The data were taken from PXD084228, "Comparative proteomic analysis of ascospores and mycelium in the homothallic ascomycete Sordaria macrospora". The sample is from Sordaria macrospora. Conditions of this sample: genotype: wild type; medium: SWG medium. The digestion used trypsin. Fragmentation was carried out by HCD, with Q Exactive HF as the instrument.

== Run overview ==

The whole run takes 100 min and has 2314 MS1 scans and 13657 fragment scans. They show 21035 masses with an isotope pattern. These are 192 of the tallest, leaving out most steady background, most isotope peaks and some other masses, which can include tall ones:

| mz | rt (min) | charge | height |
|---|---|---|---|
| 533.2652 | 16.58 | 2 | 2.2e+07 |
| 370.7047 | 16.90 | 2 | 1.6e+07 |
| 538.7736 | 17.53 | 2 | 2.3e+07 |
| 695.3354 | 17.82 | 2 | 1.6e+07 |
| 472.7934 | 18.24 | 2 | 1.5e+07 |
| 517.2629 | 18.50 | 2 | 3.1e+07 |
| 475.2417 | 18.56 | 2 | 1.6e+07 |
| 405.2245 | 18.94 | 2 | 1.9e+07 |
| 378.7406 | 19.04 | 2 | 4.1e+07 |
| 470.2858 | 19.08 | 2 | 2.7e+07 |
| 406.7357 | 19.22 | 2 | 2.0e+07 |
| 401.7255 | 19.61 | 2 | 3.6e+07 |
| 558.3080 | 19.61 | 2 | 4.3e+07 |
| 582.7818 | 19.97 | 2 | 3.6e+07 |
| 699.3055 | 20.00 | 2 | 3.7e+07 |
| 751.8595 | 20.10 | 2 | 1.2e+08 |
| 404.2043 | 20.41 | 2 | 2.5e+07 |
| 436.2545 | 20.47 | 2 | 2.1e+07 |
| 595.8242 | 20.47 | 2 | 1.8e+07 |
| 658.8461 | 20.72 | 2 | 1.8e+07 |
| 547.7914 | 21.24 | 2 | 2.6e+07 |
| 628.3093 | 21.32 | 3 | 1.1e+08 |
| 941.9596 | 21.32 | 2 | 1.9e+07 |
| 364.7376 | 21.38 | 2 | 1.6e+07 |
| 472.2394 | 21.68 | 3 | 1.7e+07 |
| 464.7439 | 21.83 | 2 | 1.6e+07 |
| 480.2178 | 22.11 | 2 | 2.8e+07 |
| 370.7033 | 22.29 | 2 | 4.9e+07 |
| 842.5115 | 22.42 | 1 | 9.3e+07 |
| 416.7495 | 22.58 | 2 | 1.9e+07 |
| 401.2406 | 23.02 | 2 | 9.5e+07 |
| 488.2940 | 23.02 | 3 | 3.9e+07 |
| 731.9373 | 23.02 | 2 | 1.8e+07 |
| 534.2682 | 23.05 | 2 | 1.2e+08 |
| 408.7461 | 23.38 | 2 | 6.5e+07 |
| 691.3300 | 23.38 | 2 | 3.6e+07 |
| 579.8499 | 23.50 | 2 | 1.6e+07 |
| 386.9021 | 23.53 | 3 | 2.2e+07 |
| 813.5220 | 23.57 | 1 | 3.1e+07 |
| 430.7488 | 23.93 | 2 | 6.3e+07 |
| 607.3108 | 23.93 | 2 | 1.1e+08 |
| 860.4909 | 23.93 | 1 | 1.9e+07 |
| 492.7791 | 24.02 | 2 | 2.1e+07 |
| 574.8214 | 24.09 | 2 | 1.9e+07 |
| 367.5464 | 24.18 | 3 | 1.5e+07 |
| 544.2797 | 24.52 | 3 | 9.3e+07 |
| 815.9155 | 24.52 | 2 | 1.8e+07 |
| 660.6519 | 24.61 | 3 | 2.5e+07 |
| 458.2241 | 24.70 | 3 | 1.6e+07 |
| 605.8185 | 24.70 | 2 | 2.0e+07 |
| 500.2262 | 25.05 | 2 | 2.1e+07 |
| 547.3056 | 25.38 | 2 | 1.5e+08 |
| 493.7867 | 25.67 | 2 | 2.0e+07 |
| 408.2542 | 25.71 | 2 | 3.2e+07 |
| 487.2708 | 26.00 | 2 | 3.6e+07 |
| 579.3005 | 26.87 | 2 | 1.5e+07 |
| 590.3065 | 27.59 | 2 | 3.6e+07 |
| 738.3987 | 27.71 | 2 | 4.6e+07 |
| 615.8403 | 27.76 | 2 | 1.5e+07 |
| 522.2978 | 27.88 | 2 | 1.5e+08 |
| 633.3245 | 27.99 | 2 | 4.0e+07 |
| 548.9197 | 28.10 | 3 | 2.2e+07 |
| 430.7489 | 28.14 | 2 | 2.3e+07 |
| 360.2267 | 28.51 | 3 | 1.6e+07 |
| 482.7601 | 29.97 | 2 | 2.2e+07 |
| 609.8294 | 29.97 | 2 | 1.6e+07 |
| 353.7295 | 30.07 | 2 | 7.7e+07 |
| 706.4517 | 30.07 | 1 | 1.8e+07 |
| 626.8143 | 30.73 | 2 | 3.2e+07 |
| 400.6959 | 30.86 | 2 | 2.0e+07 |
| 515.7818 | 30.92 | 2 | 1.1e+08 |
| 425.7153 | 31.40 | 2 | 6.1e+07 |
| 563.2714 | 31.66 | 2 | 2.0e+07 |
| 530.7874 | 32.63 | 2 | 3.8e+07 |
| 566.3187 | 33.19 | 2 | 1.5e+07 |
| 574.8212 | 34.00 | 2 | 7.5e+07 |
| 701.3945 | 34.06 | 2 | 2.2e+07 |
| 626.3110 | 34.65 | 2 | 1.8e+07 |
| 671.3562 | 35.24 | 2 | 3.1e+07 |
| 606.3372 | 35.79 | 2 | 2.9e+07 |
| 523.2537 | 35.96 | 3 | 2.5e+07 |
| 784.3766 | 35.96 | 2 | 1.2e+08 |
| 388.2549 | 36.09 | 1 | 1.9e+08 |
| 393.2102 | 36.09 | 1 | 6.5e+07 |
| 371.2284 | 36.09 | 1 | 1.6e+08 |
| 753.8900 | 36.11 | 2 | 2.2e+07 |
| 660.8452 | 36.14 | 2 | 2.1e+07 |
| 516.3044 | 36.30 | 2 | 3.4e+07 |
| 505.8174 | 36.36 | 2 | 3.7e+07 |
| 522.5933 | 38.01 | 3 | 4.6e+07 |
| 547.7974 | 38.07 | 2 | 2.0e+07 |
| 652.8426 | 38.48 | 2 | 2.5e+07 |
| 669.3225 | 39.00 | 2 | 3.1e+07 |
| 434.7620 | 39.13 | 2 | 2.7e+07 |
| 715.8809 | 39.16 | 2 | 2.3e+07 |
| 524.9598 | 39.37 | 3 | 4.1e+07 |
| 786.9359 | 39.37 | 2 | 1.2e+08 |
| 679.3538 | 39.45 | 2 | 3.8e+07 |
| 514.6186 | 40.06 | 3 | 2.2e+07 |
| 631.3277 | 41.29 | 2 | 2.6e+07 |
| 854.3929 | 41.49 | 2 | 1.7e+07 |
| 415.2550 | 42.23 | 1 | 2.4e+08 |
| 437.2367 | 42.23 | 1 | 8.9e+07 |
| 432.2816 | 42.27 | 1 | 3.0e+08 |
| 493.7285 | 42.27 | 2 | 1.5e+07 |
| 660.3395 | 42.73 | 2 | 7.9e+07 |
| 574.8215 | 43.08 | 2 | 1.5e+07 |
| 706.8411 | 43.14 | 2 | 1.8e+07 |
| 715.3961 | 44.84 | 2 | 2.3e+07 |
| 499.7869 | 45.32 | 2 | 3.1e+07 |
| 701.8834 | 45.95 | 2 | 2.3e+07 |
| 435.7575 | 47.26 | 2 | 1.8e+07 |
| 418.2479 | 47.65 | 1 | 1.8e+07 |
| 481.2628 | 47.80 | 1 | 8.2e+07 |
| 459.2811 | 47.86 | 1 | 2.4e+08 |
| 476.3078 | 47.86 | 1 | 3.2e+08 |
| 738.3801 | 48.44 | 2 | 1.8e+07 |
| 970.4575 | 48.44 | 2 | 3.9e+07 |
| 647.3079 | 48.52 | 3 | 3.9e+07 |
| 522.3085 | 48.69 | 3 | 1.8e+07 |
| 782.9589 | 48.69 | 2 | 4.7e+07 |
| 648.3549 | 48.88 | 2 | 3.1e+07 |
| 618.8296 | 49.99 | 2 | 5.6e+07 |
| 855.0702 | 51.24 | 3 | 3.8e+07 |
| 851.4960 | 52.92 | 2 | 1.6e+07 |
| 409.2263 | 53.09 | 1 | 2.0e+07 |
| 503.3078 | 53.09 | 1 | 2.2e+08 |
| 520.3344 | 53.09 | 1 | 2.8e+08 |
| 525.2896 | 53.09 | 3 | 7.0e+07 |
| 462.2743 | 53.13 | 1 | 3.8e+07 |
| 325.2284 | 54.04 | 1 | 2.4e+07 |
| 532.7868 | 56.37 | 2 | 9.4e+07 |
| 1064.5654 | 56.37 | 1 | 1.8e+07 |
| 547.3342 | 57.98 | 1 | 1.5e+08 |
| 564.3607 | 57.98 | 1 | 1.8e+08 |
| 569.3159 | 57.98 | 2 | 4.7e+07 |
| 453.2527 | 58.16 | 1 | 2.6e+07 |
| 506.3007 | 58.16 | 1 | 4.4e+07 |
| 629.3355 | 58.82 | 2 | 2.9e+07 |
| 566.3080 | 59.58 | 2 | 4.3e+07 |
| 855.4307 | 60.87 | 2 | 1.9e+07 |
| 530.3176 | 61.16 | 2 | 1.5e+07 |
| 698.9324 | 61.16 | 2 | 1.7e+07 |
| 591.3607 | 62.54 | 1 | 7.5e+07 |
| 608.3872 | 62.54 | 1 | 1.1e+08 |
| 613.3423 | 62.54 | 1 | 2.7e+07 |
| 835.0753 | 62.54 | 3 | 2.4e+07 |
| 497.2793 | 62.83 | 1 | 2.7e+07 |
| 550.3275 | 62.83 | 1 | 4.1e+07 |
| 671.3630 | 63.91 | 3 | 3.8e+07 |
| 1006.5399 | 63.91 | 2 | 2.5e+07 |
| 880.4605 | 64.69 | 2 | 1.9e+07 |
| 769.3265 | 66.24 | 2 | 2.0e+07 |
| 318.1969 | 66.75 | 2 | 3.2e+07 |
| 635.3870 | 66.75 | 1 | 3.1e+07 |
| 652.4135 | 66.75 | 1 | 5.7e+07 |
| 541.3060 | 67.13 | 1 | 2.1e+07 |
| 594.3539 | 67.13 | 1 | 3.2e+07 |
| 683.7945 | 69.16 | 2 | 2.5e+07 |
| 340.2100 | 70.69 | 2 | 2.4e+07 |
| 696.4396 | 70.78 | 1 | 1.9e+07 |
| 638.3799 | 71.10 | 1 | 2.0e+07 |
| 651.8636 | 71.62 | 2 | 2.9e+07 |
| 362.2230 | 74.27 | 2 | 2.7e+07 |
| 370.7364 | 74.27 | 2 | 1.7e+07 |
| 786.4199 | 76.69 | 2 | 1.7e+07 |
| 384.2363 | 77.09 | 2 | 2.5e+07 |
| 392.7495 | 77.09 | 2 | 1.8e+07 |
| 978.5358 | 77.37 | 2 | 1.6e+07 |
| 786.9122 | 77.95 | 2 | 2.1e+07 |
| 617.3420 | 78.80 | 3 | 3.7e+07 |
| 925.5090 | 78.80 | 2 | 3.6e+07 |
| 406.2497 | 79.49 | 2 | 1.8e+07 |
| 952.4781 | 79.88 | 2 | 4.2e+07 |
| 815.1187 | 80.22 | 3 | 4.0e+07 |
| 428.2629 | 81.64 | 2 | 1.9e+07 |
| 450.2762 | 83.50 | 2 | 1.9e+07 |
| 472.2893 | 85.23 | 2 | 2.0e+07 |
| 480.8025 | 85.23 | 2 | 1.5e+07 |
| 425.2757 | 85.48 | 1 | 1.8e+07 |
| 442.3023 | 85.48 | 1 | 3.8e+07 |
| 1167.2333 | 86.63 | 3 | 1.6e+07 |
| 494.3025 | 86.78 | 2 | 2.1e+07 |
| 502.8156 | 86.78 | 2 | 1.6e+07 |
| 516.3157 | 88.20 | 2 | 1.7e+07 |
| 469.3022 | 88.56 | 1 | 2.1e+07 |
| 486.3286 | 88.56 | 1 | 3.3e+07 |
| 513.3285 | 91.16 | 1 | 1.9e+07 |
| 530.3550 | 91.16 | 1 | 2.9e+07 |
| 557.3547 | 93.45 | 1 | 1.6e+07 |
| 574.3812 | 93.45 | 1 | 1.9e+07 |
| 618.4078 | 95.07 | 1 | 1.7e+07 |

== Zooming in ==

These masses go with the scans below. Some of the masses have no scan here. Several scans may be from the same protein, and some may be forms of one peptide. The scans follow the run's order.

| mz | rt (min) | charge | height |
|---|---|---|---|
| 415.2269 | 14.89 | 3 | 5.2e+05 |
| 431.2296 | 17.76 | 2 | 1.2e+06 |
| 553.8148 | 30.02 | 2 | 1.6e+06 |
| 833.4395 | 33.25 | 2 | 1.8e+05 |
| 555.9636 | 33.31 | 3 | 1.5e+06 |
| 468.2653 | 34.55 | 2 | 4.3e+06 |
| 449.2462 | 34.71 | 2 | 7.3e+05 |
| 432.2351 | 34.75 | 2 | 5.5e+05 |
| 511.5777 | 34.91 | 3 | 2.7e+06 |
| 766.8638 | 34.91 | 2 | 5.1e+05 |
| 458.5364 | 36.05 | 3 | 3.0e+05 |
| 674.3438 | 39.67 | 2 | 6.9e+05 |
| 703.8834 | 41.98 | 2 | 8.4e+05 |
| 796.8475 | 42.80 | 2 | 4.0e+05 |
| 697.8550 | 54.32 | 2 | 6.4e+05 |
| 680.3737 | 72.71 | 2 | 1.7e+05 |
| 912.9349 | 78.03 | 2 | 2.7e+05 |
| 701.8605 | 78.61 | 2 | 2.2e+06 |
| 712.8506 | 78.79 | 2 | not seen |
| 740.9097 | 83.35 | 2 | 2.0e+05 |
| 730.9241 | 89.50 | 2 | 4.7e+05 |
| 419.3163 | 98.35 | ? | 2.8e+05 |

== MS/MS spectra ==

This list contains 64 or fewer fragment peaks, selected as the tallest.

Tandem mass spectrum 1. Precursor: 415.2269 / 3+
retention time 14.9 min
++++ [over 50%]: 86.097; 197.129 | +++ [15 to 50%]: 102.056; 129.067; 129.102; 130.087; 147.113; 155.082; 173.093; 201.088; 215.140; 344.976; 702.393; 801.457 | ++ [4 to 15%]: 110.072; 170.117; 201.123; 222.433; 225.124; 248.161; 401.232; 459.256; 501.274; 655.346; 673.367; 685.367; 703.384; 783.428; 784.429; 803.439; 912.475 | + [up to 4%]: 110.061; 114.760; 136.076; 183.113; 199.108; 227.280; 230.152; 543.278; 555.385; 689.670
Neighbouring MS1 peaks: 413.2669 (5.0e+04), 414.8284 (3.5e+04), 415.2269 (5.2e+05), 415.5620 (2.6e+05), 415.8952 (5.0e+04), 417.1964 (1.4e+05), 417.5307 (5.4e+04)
Assignments: y1 (147.113), y2 (248.161), y4 (459.256), y6 (702.393), y7 (801.457), y7++ (401.232), y9++ (501.274), y1-H2O (129.102), y1-NH3 (130.087), y2-H2O (230.152), y3-NH3++ (173.093), y6-NH3 (685.367), y7-NH3 (784.429), b2-H2O (225.124), a1 (102.056), a2 (215.140), int(AE) (201.088), Imm-L/I (86.097)
Likeliest peptide: EIAEVSRPNTK
P(correct): 99%
Protein: Uncharacterized protein (SMACR_03939, A0A8S9A350)

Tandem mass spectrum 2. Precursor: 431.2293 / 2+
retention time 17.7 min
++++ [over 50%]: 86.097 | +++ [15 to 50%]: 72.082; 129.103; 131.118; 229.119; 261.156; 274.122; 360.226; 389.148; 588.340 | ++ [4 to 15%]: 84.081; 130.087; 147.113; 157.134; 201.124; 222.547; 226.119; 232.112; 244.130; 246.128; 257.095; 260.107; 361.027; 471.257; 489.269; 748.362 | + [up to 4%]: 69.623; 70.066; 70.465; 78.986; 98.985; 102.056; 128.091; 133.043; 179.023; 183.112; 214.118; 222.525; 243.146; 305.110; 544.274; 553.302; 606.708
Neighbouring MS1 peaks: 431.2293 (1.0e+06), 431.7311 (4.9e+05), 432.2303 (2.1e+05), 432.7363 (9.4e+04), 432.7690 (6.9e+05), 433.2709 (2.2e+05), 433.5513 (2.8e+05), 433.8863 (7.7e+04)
Assignments: y1 (147.113), y2 (261.156), y3 (360.226), y4 (489.269), y5 (588.340), y6 (748.362), b2 (274.122), y1-H2O (129.103), y1-NH3 (130.087), y2-H2O (243.146), y2-NH3 (244.130), y4-H2O (471.257), a2 (246.128), int(VE-CO) (201.124), int(VN) (214.118), int(VE) (229.119), int(C[+57.0215]V-CO) (232.112), int(C[+57.0215]V) (260.107), int(C[+57.0215]VE) (389.148), Imm-V (72.082), Imm-K-NH3 (84.081), Imm-L/I (86.097), Imm-E (102.056), Imm-C(cam) (133.043)
Likeliest peptide: LC[+57.0215]VEVNK
P(correct): 99%
Protein: Uncharacterized protein (SMACR_03939, A0A8S9A350)

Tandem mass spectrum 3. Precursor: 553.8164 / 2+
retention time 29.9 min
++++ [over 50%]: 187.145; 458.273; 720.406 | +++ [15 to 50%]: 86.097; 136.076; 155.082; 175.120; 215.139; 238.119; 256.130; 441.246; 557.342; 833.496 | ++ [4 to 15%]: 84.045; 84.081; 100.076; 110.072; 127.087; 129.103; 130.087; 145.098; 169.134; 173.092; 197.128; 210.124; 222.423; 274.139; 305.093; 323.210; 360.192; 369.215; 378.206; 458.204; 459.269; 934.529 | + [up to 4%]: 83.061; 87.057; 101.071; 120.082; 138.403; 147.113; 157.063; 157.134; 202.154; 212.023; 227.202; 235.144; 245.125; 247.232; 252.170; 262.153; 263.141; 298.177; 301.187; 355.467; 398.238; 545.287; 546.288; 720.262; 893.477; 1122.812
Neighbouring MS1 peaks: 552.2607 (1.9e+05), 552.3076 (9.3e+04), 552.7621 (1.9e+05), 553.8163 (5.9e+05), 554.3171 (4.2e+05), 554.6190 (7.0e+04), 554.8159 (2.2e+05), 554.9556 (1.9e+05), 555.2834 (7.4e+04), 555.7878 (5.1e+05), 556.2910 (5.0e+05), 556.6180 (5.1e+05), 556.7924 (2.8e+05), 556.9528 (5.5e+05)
Assignments: y1 (175.120), y2 (262.153), y4 (458.273), y5 (557.342), y6 (720.406), y7 (833.496), y8 (934.529), b2 (173.092), b3 (274.139), y2-NH3 (245.125), y4-NH3 (441.246), b2-H2O (155.082), b3-H2O (256.130), b4-H2O (369.215), a2 (145.098), int(VP-CO) (169.134), int(TL-CO) (187.145), int(VP) (197.128), int(TL) (215.139), int(YV-CO) (235.144), int(YV) (263.141), int(YVP) (360.192), int(TLY) (378.206), Imm-L/I (86.097), Imm-Y (136.076)
Likeliest peptide: ATTLYVPVSR
P(correct): 99%
Protein: Pre-mRNA-processing factor 39 (SMACR_04574, A0A8S9A5R6)

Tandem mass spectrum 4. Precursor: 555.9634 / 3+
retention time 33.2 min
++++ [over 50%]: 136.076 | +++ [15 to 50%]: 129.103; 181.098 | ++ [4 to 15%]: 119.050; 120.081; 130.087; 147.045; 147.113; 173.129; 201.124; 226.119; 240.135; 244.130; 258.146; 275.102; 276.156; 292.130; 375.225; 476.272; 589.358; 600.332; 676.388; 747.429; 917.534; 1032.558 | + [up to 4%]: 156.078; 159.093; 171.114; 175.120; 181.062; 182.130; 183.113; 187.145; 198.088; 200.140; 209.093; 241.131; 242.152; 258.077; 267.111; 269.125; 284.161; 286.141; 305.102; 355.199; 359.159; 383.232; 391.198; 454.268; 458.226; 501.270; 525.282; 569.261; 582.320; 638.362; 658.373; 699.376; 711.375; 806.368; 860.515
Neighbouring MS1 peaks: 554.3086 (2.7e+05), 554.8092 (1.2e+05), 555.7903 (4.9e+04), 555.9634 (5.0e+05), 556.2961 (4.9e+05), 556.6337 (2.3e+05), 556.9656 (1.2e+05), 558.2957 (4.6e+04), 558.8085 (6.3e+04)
Assignments: y1 (147.113), y2 (276.156), y3 (375.225), y4 (476.272), y5 (589.358), y6 (676.388), y7 (747.429), y8 (860.515), y9 (917.534), y10 (1032.558), b2 (292.130), b3 (391.198), b7 (806.368), y1-H2O (129.103), y1-NH3 (130.087), y2-H2O (258.146), y6-H2O (658.373), b2-NH3 (275.102), int(GL) (171.114), int(SL-CO) (173.129), int(SL-H2O) (183.113), int(SL) (201.124), int(GLA) (242.152), int(DK) (244.130), int(DGL) (286.141), int(DKD) (359.159), int(VDKD) (458.226), Imm-Y (136.076)
Likeliest peptide: YQVDKDGLASLTVEK
P(correct): 99%
Protein: Uncharacterized protein (SMACR_03939, A0A8S9A350)

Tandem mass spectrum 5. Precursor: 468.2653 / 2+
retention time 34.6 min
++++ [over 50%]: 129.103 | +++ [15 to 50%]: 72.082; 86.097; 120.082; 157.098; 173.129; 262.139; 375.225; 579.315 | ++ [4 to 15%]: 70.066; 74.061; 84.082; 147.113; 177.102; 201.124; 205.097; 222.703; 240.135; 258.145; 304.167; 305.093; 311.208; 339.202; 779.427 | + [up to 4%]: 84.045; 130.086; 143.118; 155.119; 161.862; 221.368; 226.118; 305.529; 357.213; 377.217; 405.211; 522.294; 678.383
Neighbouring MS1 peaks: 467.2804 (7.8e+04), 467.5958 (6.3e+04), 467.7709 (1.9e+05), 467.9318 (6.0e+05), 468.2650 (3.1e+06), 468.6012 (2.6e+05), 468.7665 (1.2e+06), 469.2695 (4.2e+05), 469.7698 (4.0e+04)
Assignments: y1 (147.113), y2 (262.139), y3 (375.225), y4 (522.294), y5 (579.315), y6 (678.383), y7 (779.427), b2 (157.098), b3 (258.145), b4 (357.213), y1-NH3 (130.086), b3-H2O (240.135), b4-H2O (339.202), a2 (129.103), int(VT-CO) (173.129), int(GF-CO) (177.102), int(VT) (201.124), int(GF) (205.097), int(VGF) (304.167), int(TVGF) (405.211), Imm-V (72.082), Imm-T (74.061), Imm-K-NH3 (84.082), Imm-L/I (86.097), Imm-F (120.082)
Likeliest peptide: GVTVGFLDK
P(correct): 99%
Protein: Uncharacterized protein (SMACR_03939, A0A8S9A350)

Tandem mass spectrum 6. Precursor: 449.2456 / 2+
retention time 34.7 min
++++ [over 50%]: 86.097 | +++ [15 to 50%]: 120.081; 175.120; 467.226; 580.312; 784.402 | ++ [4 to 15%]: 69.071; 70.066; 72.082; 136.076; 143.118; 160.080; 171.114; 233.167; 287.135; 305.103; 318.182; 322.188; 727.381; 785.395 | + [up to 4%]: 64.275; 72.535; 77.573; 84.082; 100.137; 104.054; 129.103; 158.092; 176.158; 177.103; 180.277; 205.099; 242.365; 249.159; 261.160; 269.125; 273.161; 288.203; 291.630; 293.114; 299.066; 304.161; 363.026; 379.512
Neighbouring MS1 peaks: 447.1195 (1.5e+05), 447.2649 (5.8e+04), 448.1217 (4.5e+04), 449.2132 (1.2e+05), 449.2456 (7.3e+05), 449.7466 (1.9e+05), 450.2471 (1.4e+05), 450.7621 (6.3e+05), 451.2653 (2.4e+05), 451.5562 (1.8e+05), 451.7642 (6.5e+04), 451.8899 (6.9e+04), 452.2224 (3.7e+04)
Assignments: y1 (175.120), y2 (304.161), y3 (467.226), y4 (580.312), y5 (727.381), y6 (784.402), b2 (171.114), b3 (318.182), y1-NH3 (158.092), y2-NH3 (287.135), a2 (143.118), int(GF-CO) (177.103), int(GF) (205.099), int(FL-CO) (233.167), int(FL) (261.160), int(YE) (293.114), Imm-L/I (86.097), Imm-F (120.081), Imm-Y (136.076)
Likeliest peptide: IGFLYER
P(correct): 99%
Protein: Pre-mRNA-processing factor 39 (SMACR_04574, A0A8S9A5R6)

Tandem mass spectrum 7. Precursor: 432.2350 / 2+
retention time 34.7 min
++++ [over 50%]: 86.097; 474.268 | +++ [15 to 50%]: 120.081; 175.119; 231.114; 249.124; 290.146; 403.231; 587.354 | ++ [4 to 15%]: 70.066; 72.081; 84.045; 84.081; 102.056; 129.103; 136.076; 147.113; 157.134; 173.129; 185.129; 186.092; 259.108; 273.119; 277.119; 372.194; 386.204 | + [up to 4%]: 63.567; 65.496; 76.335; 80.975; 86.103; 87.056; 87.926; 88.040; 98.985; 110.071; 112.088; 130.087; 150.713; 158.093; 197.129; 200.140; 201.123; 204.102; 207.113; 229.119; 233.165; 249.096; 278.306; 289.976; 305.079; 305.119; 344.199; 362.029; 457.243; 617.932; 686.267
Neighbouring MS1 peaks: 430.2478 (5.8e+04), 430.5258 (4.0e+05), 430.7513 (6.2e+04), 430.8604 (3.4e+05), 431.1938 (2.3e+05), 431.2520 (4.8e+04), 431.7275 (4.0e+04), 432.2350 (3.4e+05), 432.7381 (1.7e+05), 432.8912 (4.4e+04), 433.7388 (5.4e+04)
Assignments: y1 (175.119), y2 (290.146), y3 (403.231), y4 (474.268), y5 (587.354), b2 (277.119), y1-NH3 (158.093), y2-NH3 (273.119), y3-NH3 (386.204), y4-NH3 (457.243), b2-H2O (259.108), b3-H2O (372.194), a1 (102.056), a2 (249.124), int(LA-CO) (157.134), int(LA) (185.129), int(LD-CO) (201.123), int(LD) (229.119), Imm-E-H2O (84.045), Imm-L/I (86.097), Imm-D (88.040), Imm-R-NH3 (112.088), Imm-F (120.081)
Likeliest peptide: EFLALDR
P(correct): 99%
Protein: Pre-mRNA-processing factor 39 (SMACR_04574, A0A8S9A5R6)

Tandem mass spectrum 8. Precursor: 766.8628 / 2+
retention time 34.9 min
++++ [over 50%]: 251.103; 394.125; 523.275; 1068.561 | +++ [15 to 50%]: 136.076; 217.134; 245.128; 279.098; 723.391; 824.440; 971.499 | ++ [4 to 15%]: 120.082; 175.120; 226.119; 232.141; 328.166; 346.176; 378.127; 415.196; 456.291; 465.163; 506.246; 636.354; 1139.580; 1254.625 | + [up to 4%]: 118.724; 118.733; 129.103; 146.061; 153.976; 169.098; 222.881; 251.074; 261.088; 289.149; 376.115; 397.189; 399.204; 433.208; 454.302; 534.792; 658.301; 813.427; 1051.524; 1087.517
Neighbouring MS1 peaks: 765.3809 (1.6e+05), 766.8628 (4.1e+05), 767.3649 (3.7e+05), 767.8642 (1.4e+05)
Assignments: y1 (175.120), y2 (232.141), y5 (523.275), y6 (636.354), y7 (723.391), y8 (824.440), y9 (971.499), y10 (1068.561), y12 (1254.625), b2 (279.098), b3 (394.125), b4 (465.163), y5-NH3 (506.246), b2-H2O (261.088), b3-H2O (376.115), a2 (251.103), int(AP) (169.098), int(PF-CO) (217.134), int(PF) (245.128), int(PFT-H2O) (328.166), int(PFT) (346.176), int(PFTS) (433.208), Imm-F (120.082), Imm-Y (136.076)
Likeliest peptide: DYDAPFTSIPGHGR
P(correct): 99%
Protein: Uncharacterized protein (SMACR_03939, A0A8S9A350)

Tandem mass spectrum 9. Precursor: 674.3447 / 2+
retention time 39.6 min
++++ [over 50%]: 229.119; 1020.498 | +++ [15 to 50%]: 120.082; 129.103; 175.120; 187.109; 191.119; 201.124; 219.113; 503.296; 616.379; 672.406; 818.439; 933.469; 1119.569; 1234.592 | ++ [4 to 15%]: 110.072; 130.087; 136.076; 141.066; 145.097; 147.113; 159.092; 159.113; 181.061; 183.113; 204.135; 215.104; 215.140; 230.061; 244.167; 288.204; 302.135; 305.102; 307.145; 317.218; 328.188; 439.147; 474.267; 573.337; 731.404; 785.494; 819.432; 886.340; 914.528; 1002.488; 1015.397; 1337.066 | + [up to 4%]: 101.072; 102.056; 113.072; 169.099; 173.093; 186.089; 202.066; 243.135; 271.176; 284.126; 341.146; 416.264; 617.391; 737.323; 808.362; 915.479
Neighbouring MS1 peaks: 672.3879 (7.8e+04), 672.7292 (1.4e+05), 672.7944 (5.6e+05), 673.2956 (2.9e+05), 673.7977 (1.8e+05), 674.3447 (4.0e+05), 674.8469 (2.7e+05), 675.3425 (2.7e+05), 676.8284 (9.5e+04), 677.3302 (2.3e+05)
Assignments: y1 (175.120), y2 (288.204), y3 (416.264), y4 (503.296), y5 (616.379), y6 (731.404), y7 (818.439), y8 (933.469), y9 (1020.498), y10 (1119.569), y11 (1234.592), b2 (229.119), b3 (328.188), y2-NH3 (271.176), y9-H2O (1002.488), a2 (201.124), int(VS-CO) (159.113), int(VS-H2O) (169.099), int(VS) (187.109), int(DV) (215.104), int(DVS-H2O) (284.126), int(DVS) (302.135), Imm-Q (101.072)
Likeliest peptide: IDVSDSDLSQLR
P(correct): 99%
Protein: Epoxide hydrolase N-terminal domain-containing protein (SMACR_04550, A0A8S8ZNX1)

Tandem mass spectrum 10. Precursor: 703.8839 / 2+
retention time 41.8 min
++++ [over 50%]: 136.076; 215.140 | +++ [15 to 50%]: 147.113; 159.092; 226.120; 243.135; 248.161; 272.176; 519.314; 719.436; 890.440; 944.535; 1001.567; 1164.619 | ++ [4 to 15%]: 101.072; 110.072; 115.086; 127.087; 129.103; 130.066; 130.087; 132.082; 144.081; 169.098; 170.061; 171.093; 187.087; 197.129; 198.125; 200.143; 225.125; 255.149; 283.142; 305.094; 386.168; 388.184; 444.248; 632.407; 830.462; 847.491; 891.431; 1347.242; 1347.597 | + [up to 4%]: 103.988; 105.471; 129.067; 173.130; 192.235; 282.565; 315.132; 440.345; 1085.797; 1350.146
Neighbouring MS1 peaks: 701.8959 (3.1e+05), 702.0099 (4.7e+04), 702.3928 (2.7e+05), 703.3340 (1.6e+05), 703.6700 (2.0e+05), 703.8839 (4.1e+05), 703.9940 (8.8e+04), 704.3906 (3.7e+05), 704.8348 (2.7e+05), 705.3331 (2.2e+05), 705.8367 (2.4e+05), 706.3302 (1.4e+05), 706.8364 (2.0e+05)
Assignments: y1 (147.113), y2 (248.161), y5 (519.314), y6 (632.407), y7 (719.436), y8 (847.491), y9 (944.535), y10 (1001.567), y11 (1164.619), b2 (243.135), y1-H2O (129.103), y1-NH3 (130.087), y8-NH3 (830.462), b2-H2O (225.125), b3-H2O (388.184), a2 (215.140), int(PQ-CO) (198.125), int(PQ) (226.120), int(GPQ) (283.142), Imm-Q (101.072), Imm-Y (136.076)
Likeliest peptide: ELYGPQSISAITK
P(correct): 99%
Protein: Pre-mRNA-processing factor 39 (SMACR_04574, A0A8S9A5R6)

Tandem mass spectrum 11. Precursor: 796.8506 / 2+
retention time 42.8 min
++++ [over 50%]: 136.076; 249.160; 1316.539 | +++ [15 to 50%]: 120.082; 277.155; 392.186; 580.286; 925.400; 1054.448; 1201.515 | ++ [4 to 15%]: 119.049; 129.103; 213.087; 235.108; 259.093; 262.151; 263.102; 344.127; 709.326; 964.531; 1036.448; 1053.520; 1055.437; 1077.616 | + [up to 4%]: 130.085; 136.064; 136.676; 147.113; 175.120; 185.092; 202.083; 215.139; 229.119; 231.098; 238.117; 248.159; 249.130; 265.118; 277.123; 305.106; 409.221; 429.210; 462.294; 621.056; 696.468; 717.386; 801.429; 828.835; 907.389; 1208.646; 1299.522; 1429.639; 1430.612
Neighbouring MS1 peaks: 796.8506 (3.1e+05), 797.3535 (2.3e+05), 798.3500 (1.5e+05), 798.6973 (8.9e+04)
Assignments: y1 (175.120), y2 (262.151), y3 (409.221), y5 (580.286), y6 (709.326), y8 (925.400), y9 (1054.448), y10 (1201.515), y11 (1316.539), y12 (1429.639), b2 (277.155), b3 (392.186), y8-H2O (907.389), y9-H2O (1036.448), y11-NH3 (1299.522), a2 (249.160), int(LD) (229.119), int(EE-CO) (231.098), int(FS) (235.108), int(EE) (259.093), int(DF) (263.102), Imm-F (120.082), Imm-Y (136.076)
Likeliest peptide: YLDFEESEGNFSR
P(correct): 99%
Protein: Pre-mRNA-processing factor 39 (SMACR_04574, A0A8S9A5R6)

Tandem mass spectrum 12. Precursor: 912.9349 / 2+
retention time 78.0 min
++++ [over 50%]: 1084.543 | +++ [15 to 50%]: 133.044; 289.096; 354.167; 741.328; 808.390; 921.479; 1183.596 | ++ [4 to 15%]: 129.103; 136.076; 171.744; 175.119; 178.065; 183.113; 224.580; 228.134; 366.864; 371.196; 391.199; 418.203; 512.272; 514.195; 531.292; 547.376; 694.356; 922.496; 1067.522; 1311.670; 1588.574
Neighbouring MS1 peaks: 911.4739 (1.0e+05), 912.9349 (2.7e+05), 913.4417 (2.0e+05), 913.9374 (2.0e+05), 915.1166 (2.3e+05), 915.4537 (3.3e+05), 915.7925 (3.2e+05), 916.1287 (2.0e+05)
Assignments: y1 (175.119), y3 (418.203), y4 (531.292), y5 (694.356), y6 (808.390), y7 (921.479), y8 (1084.543), y9 (1183.596), y10 (1311.670), b3 (354.167), b4 (514.195), b6 (741.328), y8-NH3 (1067.522), int(QV) (228.134), int(C[+57.0215]Q) (289.096), int(QVY) (391.199), Imm-C(cam) (133.044), Imm-Y (136.076)
Likeliest peptide: [-17.0265]-QELC[+57.0215]QVYLNYLQDR
P(correct): 99%
Protein: Pre-mRNA-processing factor 39 (SMACR_04574, A0A8S9A5R6)

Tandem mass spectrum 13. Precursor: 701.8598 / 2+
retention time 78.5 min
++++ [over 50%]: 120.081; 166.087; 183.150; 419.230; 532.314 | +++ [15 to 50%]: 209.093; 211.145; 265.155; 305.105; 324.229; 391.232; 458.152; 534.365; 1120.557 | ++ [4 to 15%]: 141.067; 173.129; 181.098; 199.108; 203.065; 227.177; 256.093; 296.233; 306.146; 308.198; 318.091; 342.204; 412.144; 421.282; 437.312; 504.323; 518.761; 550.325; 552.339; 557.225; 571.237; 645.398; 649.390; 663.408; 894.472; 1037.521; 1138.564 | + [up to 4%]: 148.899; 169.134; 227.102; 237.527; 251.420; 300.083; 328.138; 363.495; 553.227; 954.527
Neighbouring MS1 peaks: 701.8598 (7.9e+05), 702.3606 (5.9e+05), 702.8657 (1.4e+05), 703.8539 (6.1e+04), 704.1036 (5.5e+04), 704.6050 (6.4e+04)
Assignments: y1 (166.087), y2 (265.155), b2 (227.102), b5 (550.325), b6 (663.408), b10 (1037.521), b11 (1138.564), b2-H2O (209.093), b3-H2O (306.146), b4-H2O (419.230), b5-H2O (532.314), b6-H2O (645.398), b11-H2O (1120.557), a2 (199.108), int(PI-CO) (183.150), int(DS) (203.065), int(PI) (211.145), int(IL) (227.177), int(DSD-H2O) (300.083), int(PPI) (308.198), int(DSD) (318.091), int(PIL) (324.229), int(LID) (342.204), int(PPIL) (421.282), int(PILI) (437.312), int(PPILI) (534.365), int(PILID) (552.339), int(PPILID) (649.390), Imm-F (120.081)
Likeliest peptide: EPPILIDSDGTVF
P(correct): 99%
Protein: Uncharacterized protein (SMACR_03939, A0A8S9A350)

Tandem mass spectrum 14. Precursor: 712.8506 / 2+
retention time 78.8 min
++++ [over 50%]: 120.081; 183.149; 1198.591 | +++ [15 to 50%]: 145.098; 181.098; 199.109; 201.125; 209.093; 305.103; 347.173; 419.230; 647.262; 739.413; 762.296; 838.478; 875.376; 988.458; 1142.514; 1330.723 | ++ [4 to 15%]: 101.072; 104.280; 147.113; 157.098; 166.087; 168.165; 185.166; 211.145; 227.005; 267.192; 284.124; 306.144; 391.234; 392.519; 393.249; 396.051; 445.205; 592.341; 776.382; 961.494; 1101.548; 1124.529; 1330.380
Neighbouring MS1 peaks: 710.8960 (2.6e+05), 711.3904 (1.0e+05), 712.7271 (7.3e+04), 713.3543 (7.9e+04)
Assignments: y1 (166.087), y6 (647.262), y7 (762.296), y8 (875.376), y9 (988.458), y10 (1101.548), y11 (1198.591), b2-H2O (209.093), b3-H2O (306.144), b4-H2O (419.230), b11-H2O (1142.514), a2 (199.109), int(PI-CO) (183.149), int(TV) (201.125), int(PI) (211.145), Imm-F (120.081)
Likeliest peptide: EPPILIDSDGTVF plus a sodium ion in place of a proton (+21.982 Da), site not determined
P(correct): 90%
Protein: Uncharacterized protein (SMACR_03939, A0A8S9A350)

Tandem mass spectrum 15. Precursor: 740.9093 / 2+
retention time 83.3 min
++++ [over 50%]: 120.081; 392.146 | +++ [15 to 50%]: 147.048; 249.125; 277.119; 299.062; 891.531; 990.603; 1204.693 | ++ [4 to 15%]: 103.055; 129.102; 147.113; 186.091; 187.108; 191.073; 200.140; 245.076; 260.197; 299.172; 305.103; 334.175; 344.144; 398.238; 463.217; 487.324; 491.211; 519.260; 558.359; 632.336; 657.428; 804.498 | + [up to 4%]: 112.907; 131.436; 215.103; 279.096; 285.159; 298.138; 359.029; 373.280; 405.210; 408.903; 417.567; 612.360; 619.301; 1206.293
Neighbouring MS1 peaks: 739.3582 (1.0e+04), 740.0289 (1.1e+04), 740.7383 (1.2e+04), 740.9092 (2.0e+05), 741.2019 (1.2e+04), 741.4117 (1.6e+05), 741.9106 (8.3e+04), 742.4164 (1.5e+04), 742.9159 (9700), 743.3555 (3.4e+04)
Assignments: y1 (147.113), y2 (260.197), y3 (373.280), y4 (487.324), y5 (558.359), y6 (657.428), y7 (804.498), y8 (891.531), y9 (990.603), y11 (1204.693), b2 (277.119), b3 (392.146), b4 (491.211), y1-H2O (129.102), a2 (249.125), a4 (463.217), int(VS) (187.108), int(DV) (215.103), int(ED) (245.076), int(ANI) (299.172), int(VSF) (334.175), int(EDV) (344.144), int(VANI) (398.238), int(SFVA) (405.210), Imm-F (120.081)
Likeliest peptide: FEDVVSFVANIIK
P(correct): 99%
Protein: Uncharacterized protein (SMACR_03939, A0A8S9A350)

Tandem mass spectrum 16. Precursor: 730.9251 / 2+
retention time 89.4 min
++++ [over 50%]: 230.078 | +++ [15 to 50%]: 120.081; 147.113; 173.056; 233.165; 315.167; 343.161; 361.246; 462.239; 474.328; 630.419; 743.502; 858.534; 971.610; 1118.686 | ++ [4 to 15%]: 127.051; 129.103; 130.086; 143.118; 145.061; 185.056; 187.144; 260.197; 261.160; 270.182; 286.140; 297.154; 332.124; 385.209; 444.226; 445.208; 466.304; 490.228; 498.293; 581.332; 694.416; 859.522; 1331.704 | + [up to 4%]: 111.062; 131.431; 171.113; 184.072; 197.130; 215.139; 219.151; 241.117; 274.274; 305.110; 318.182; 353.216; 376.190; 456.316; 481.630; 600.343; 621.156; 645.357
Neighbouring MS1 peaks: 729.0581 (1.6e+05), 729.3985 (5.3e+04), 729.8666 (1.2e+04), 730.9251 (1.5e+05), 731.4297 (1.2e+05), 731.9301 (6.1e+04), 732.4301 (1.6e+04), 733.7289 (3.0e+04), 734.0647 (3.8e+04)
Assignments: y1 (147.113), y2 (260.197), y3 (361.246), y4 (474.328), y6 (630.419), y7 (743.502), y8 (858.534), y9 (971.610), y10 (1118.686), b2 (173.056), b3 (230.078), b4 (343.161), b5 (490.228), y1-H2O (129.103), y1-NH3 (130.086), y4-H2O (456.316), a2 (145.061), a4 (315.167), int(GL-CO) (143.118), int(GL) (171.113), int(LT-CO) (187.144), int(LT-H2O) (197.130), int(LT) (215.139), int(LF-CO) (233.165), int(LF) (261.160), int(LGV) (270.182), int(DLG) (286.140), int(GLF) (318.182), int(DLGV) (385.209), Imm-F (120.081)
Likeliest peptide: N[+0.9840]GGLFIDLGVLTLK
P(correct): 98%
Protein: Uncharacterized protein (SMACR_03939, A0A8S9A350)

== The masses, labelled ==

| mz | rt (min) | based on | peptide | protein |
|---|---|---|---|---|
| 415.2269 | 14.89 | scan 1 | EIAEVSRPNTK | Uncharacterized protein (A0A8S9A350) |
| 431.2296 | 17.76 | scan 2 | LC[+57.0215]VEVNK | Uncharacterized protein (A0A8S9A350) |
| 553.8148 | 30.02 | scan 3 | ATTLYVPVSR | Pre-mRNA-processing factor 39 (A0A8S9A5R6) |
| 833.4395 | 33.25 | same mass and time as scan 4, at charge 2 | YQVDKDGLASLTVEK | Uncharacterized protein (A0A8S9A350) |
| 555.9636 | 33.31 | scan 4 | YQVDKDGLASLTVEK | Uncharacterized protein (A0A8S9A350) |
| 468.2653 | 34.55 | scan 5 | GVTVGFLDK | Uncharacterized protein (A0A8S9A350) |
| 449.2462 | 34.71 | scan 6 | IGFLYER | Pre-mRNA-processing factor 39 (A0A8S9A5R6) |
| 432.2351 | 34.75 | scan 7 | EFLALDR | Pre-mRNA-processing factor 39 (A0A8S9A5R6) |
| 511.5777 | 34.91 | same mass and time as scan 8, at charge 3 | DYDAPFTSIPGHGR | Uncharacterized protein (A0A8S9A350) |
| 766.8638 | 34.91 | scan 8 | DYDAPFTSIPGHGR | Uncharacterized protein (A0A8S9A350) |
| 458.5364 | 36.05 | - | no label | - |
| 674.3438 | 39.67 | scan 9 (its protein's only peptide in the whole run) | IDVSDSDLSQLR | Epoxide hydrolase N-terminal domain-containing protein (A0A8S8ZNX1) (rests on one peptide) |
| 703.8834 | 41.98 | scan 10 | ELYGPQSISAITK | Pre-mRNA-processing factor 39 (A0A8S9A5R6) |
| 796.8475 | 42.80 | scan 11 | YLDFEESEGNFSR | Pre-mRNA-processing factor 39 (A0A8S9A5R6) |
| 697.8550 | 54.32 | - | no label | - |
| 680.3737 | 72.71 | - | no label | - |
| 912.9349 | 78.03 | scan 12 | [-17.0265]-QELC[+57.0215]QVYLNYLQDR | Pre-mRNA-processing factor 39 (A0A8S9A5R6) |
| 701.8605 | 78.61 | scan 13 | EPPILIDSDGTVF | Uncharacterized protein (A0A8S9A350) |
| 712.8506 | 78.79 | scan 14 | EPPILIDSDGTVF + a sodium ion in place of a proton (+21.982 Da) (site open) | Uncharacterized protein (A0A8S9A350) |
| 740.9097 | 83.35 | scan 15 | FEDVVSFVANIIK | Uncharacterized protein (A0A8S9A350) |
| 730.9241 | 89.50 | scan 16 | N[+0.9840]GGLFIDLGVLTLK | Uncharacterized protein (A0A8S9A350) |
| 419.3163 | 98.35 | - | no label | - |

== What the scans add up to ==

- Scans 1, 2, 4, 5, 8, 13, 14, 15 and 16: 8 peptides of Uncharacterized protein (SMACR_03939, A0A8S9A350). These scans cover residues 121-133, 135-148, 236-250, 423-436, 477-492 and 519-542 of its 542 residues.
- Scans 3, 6, 7, 10, 11 and 12: 6 peptides of Pre-mRNA-processing factor 39 (SMACR_04574, A0A8S9A5R6). These scans cover residues 283-302, 338-347, 501-514 and 522-541 of its 589 residues.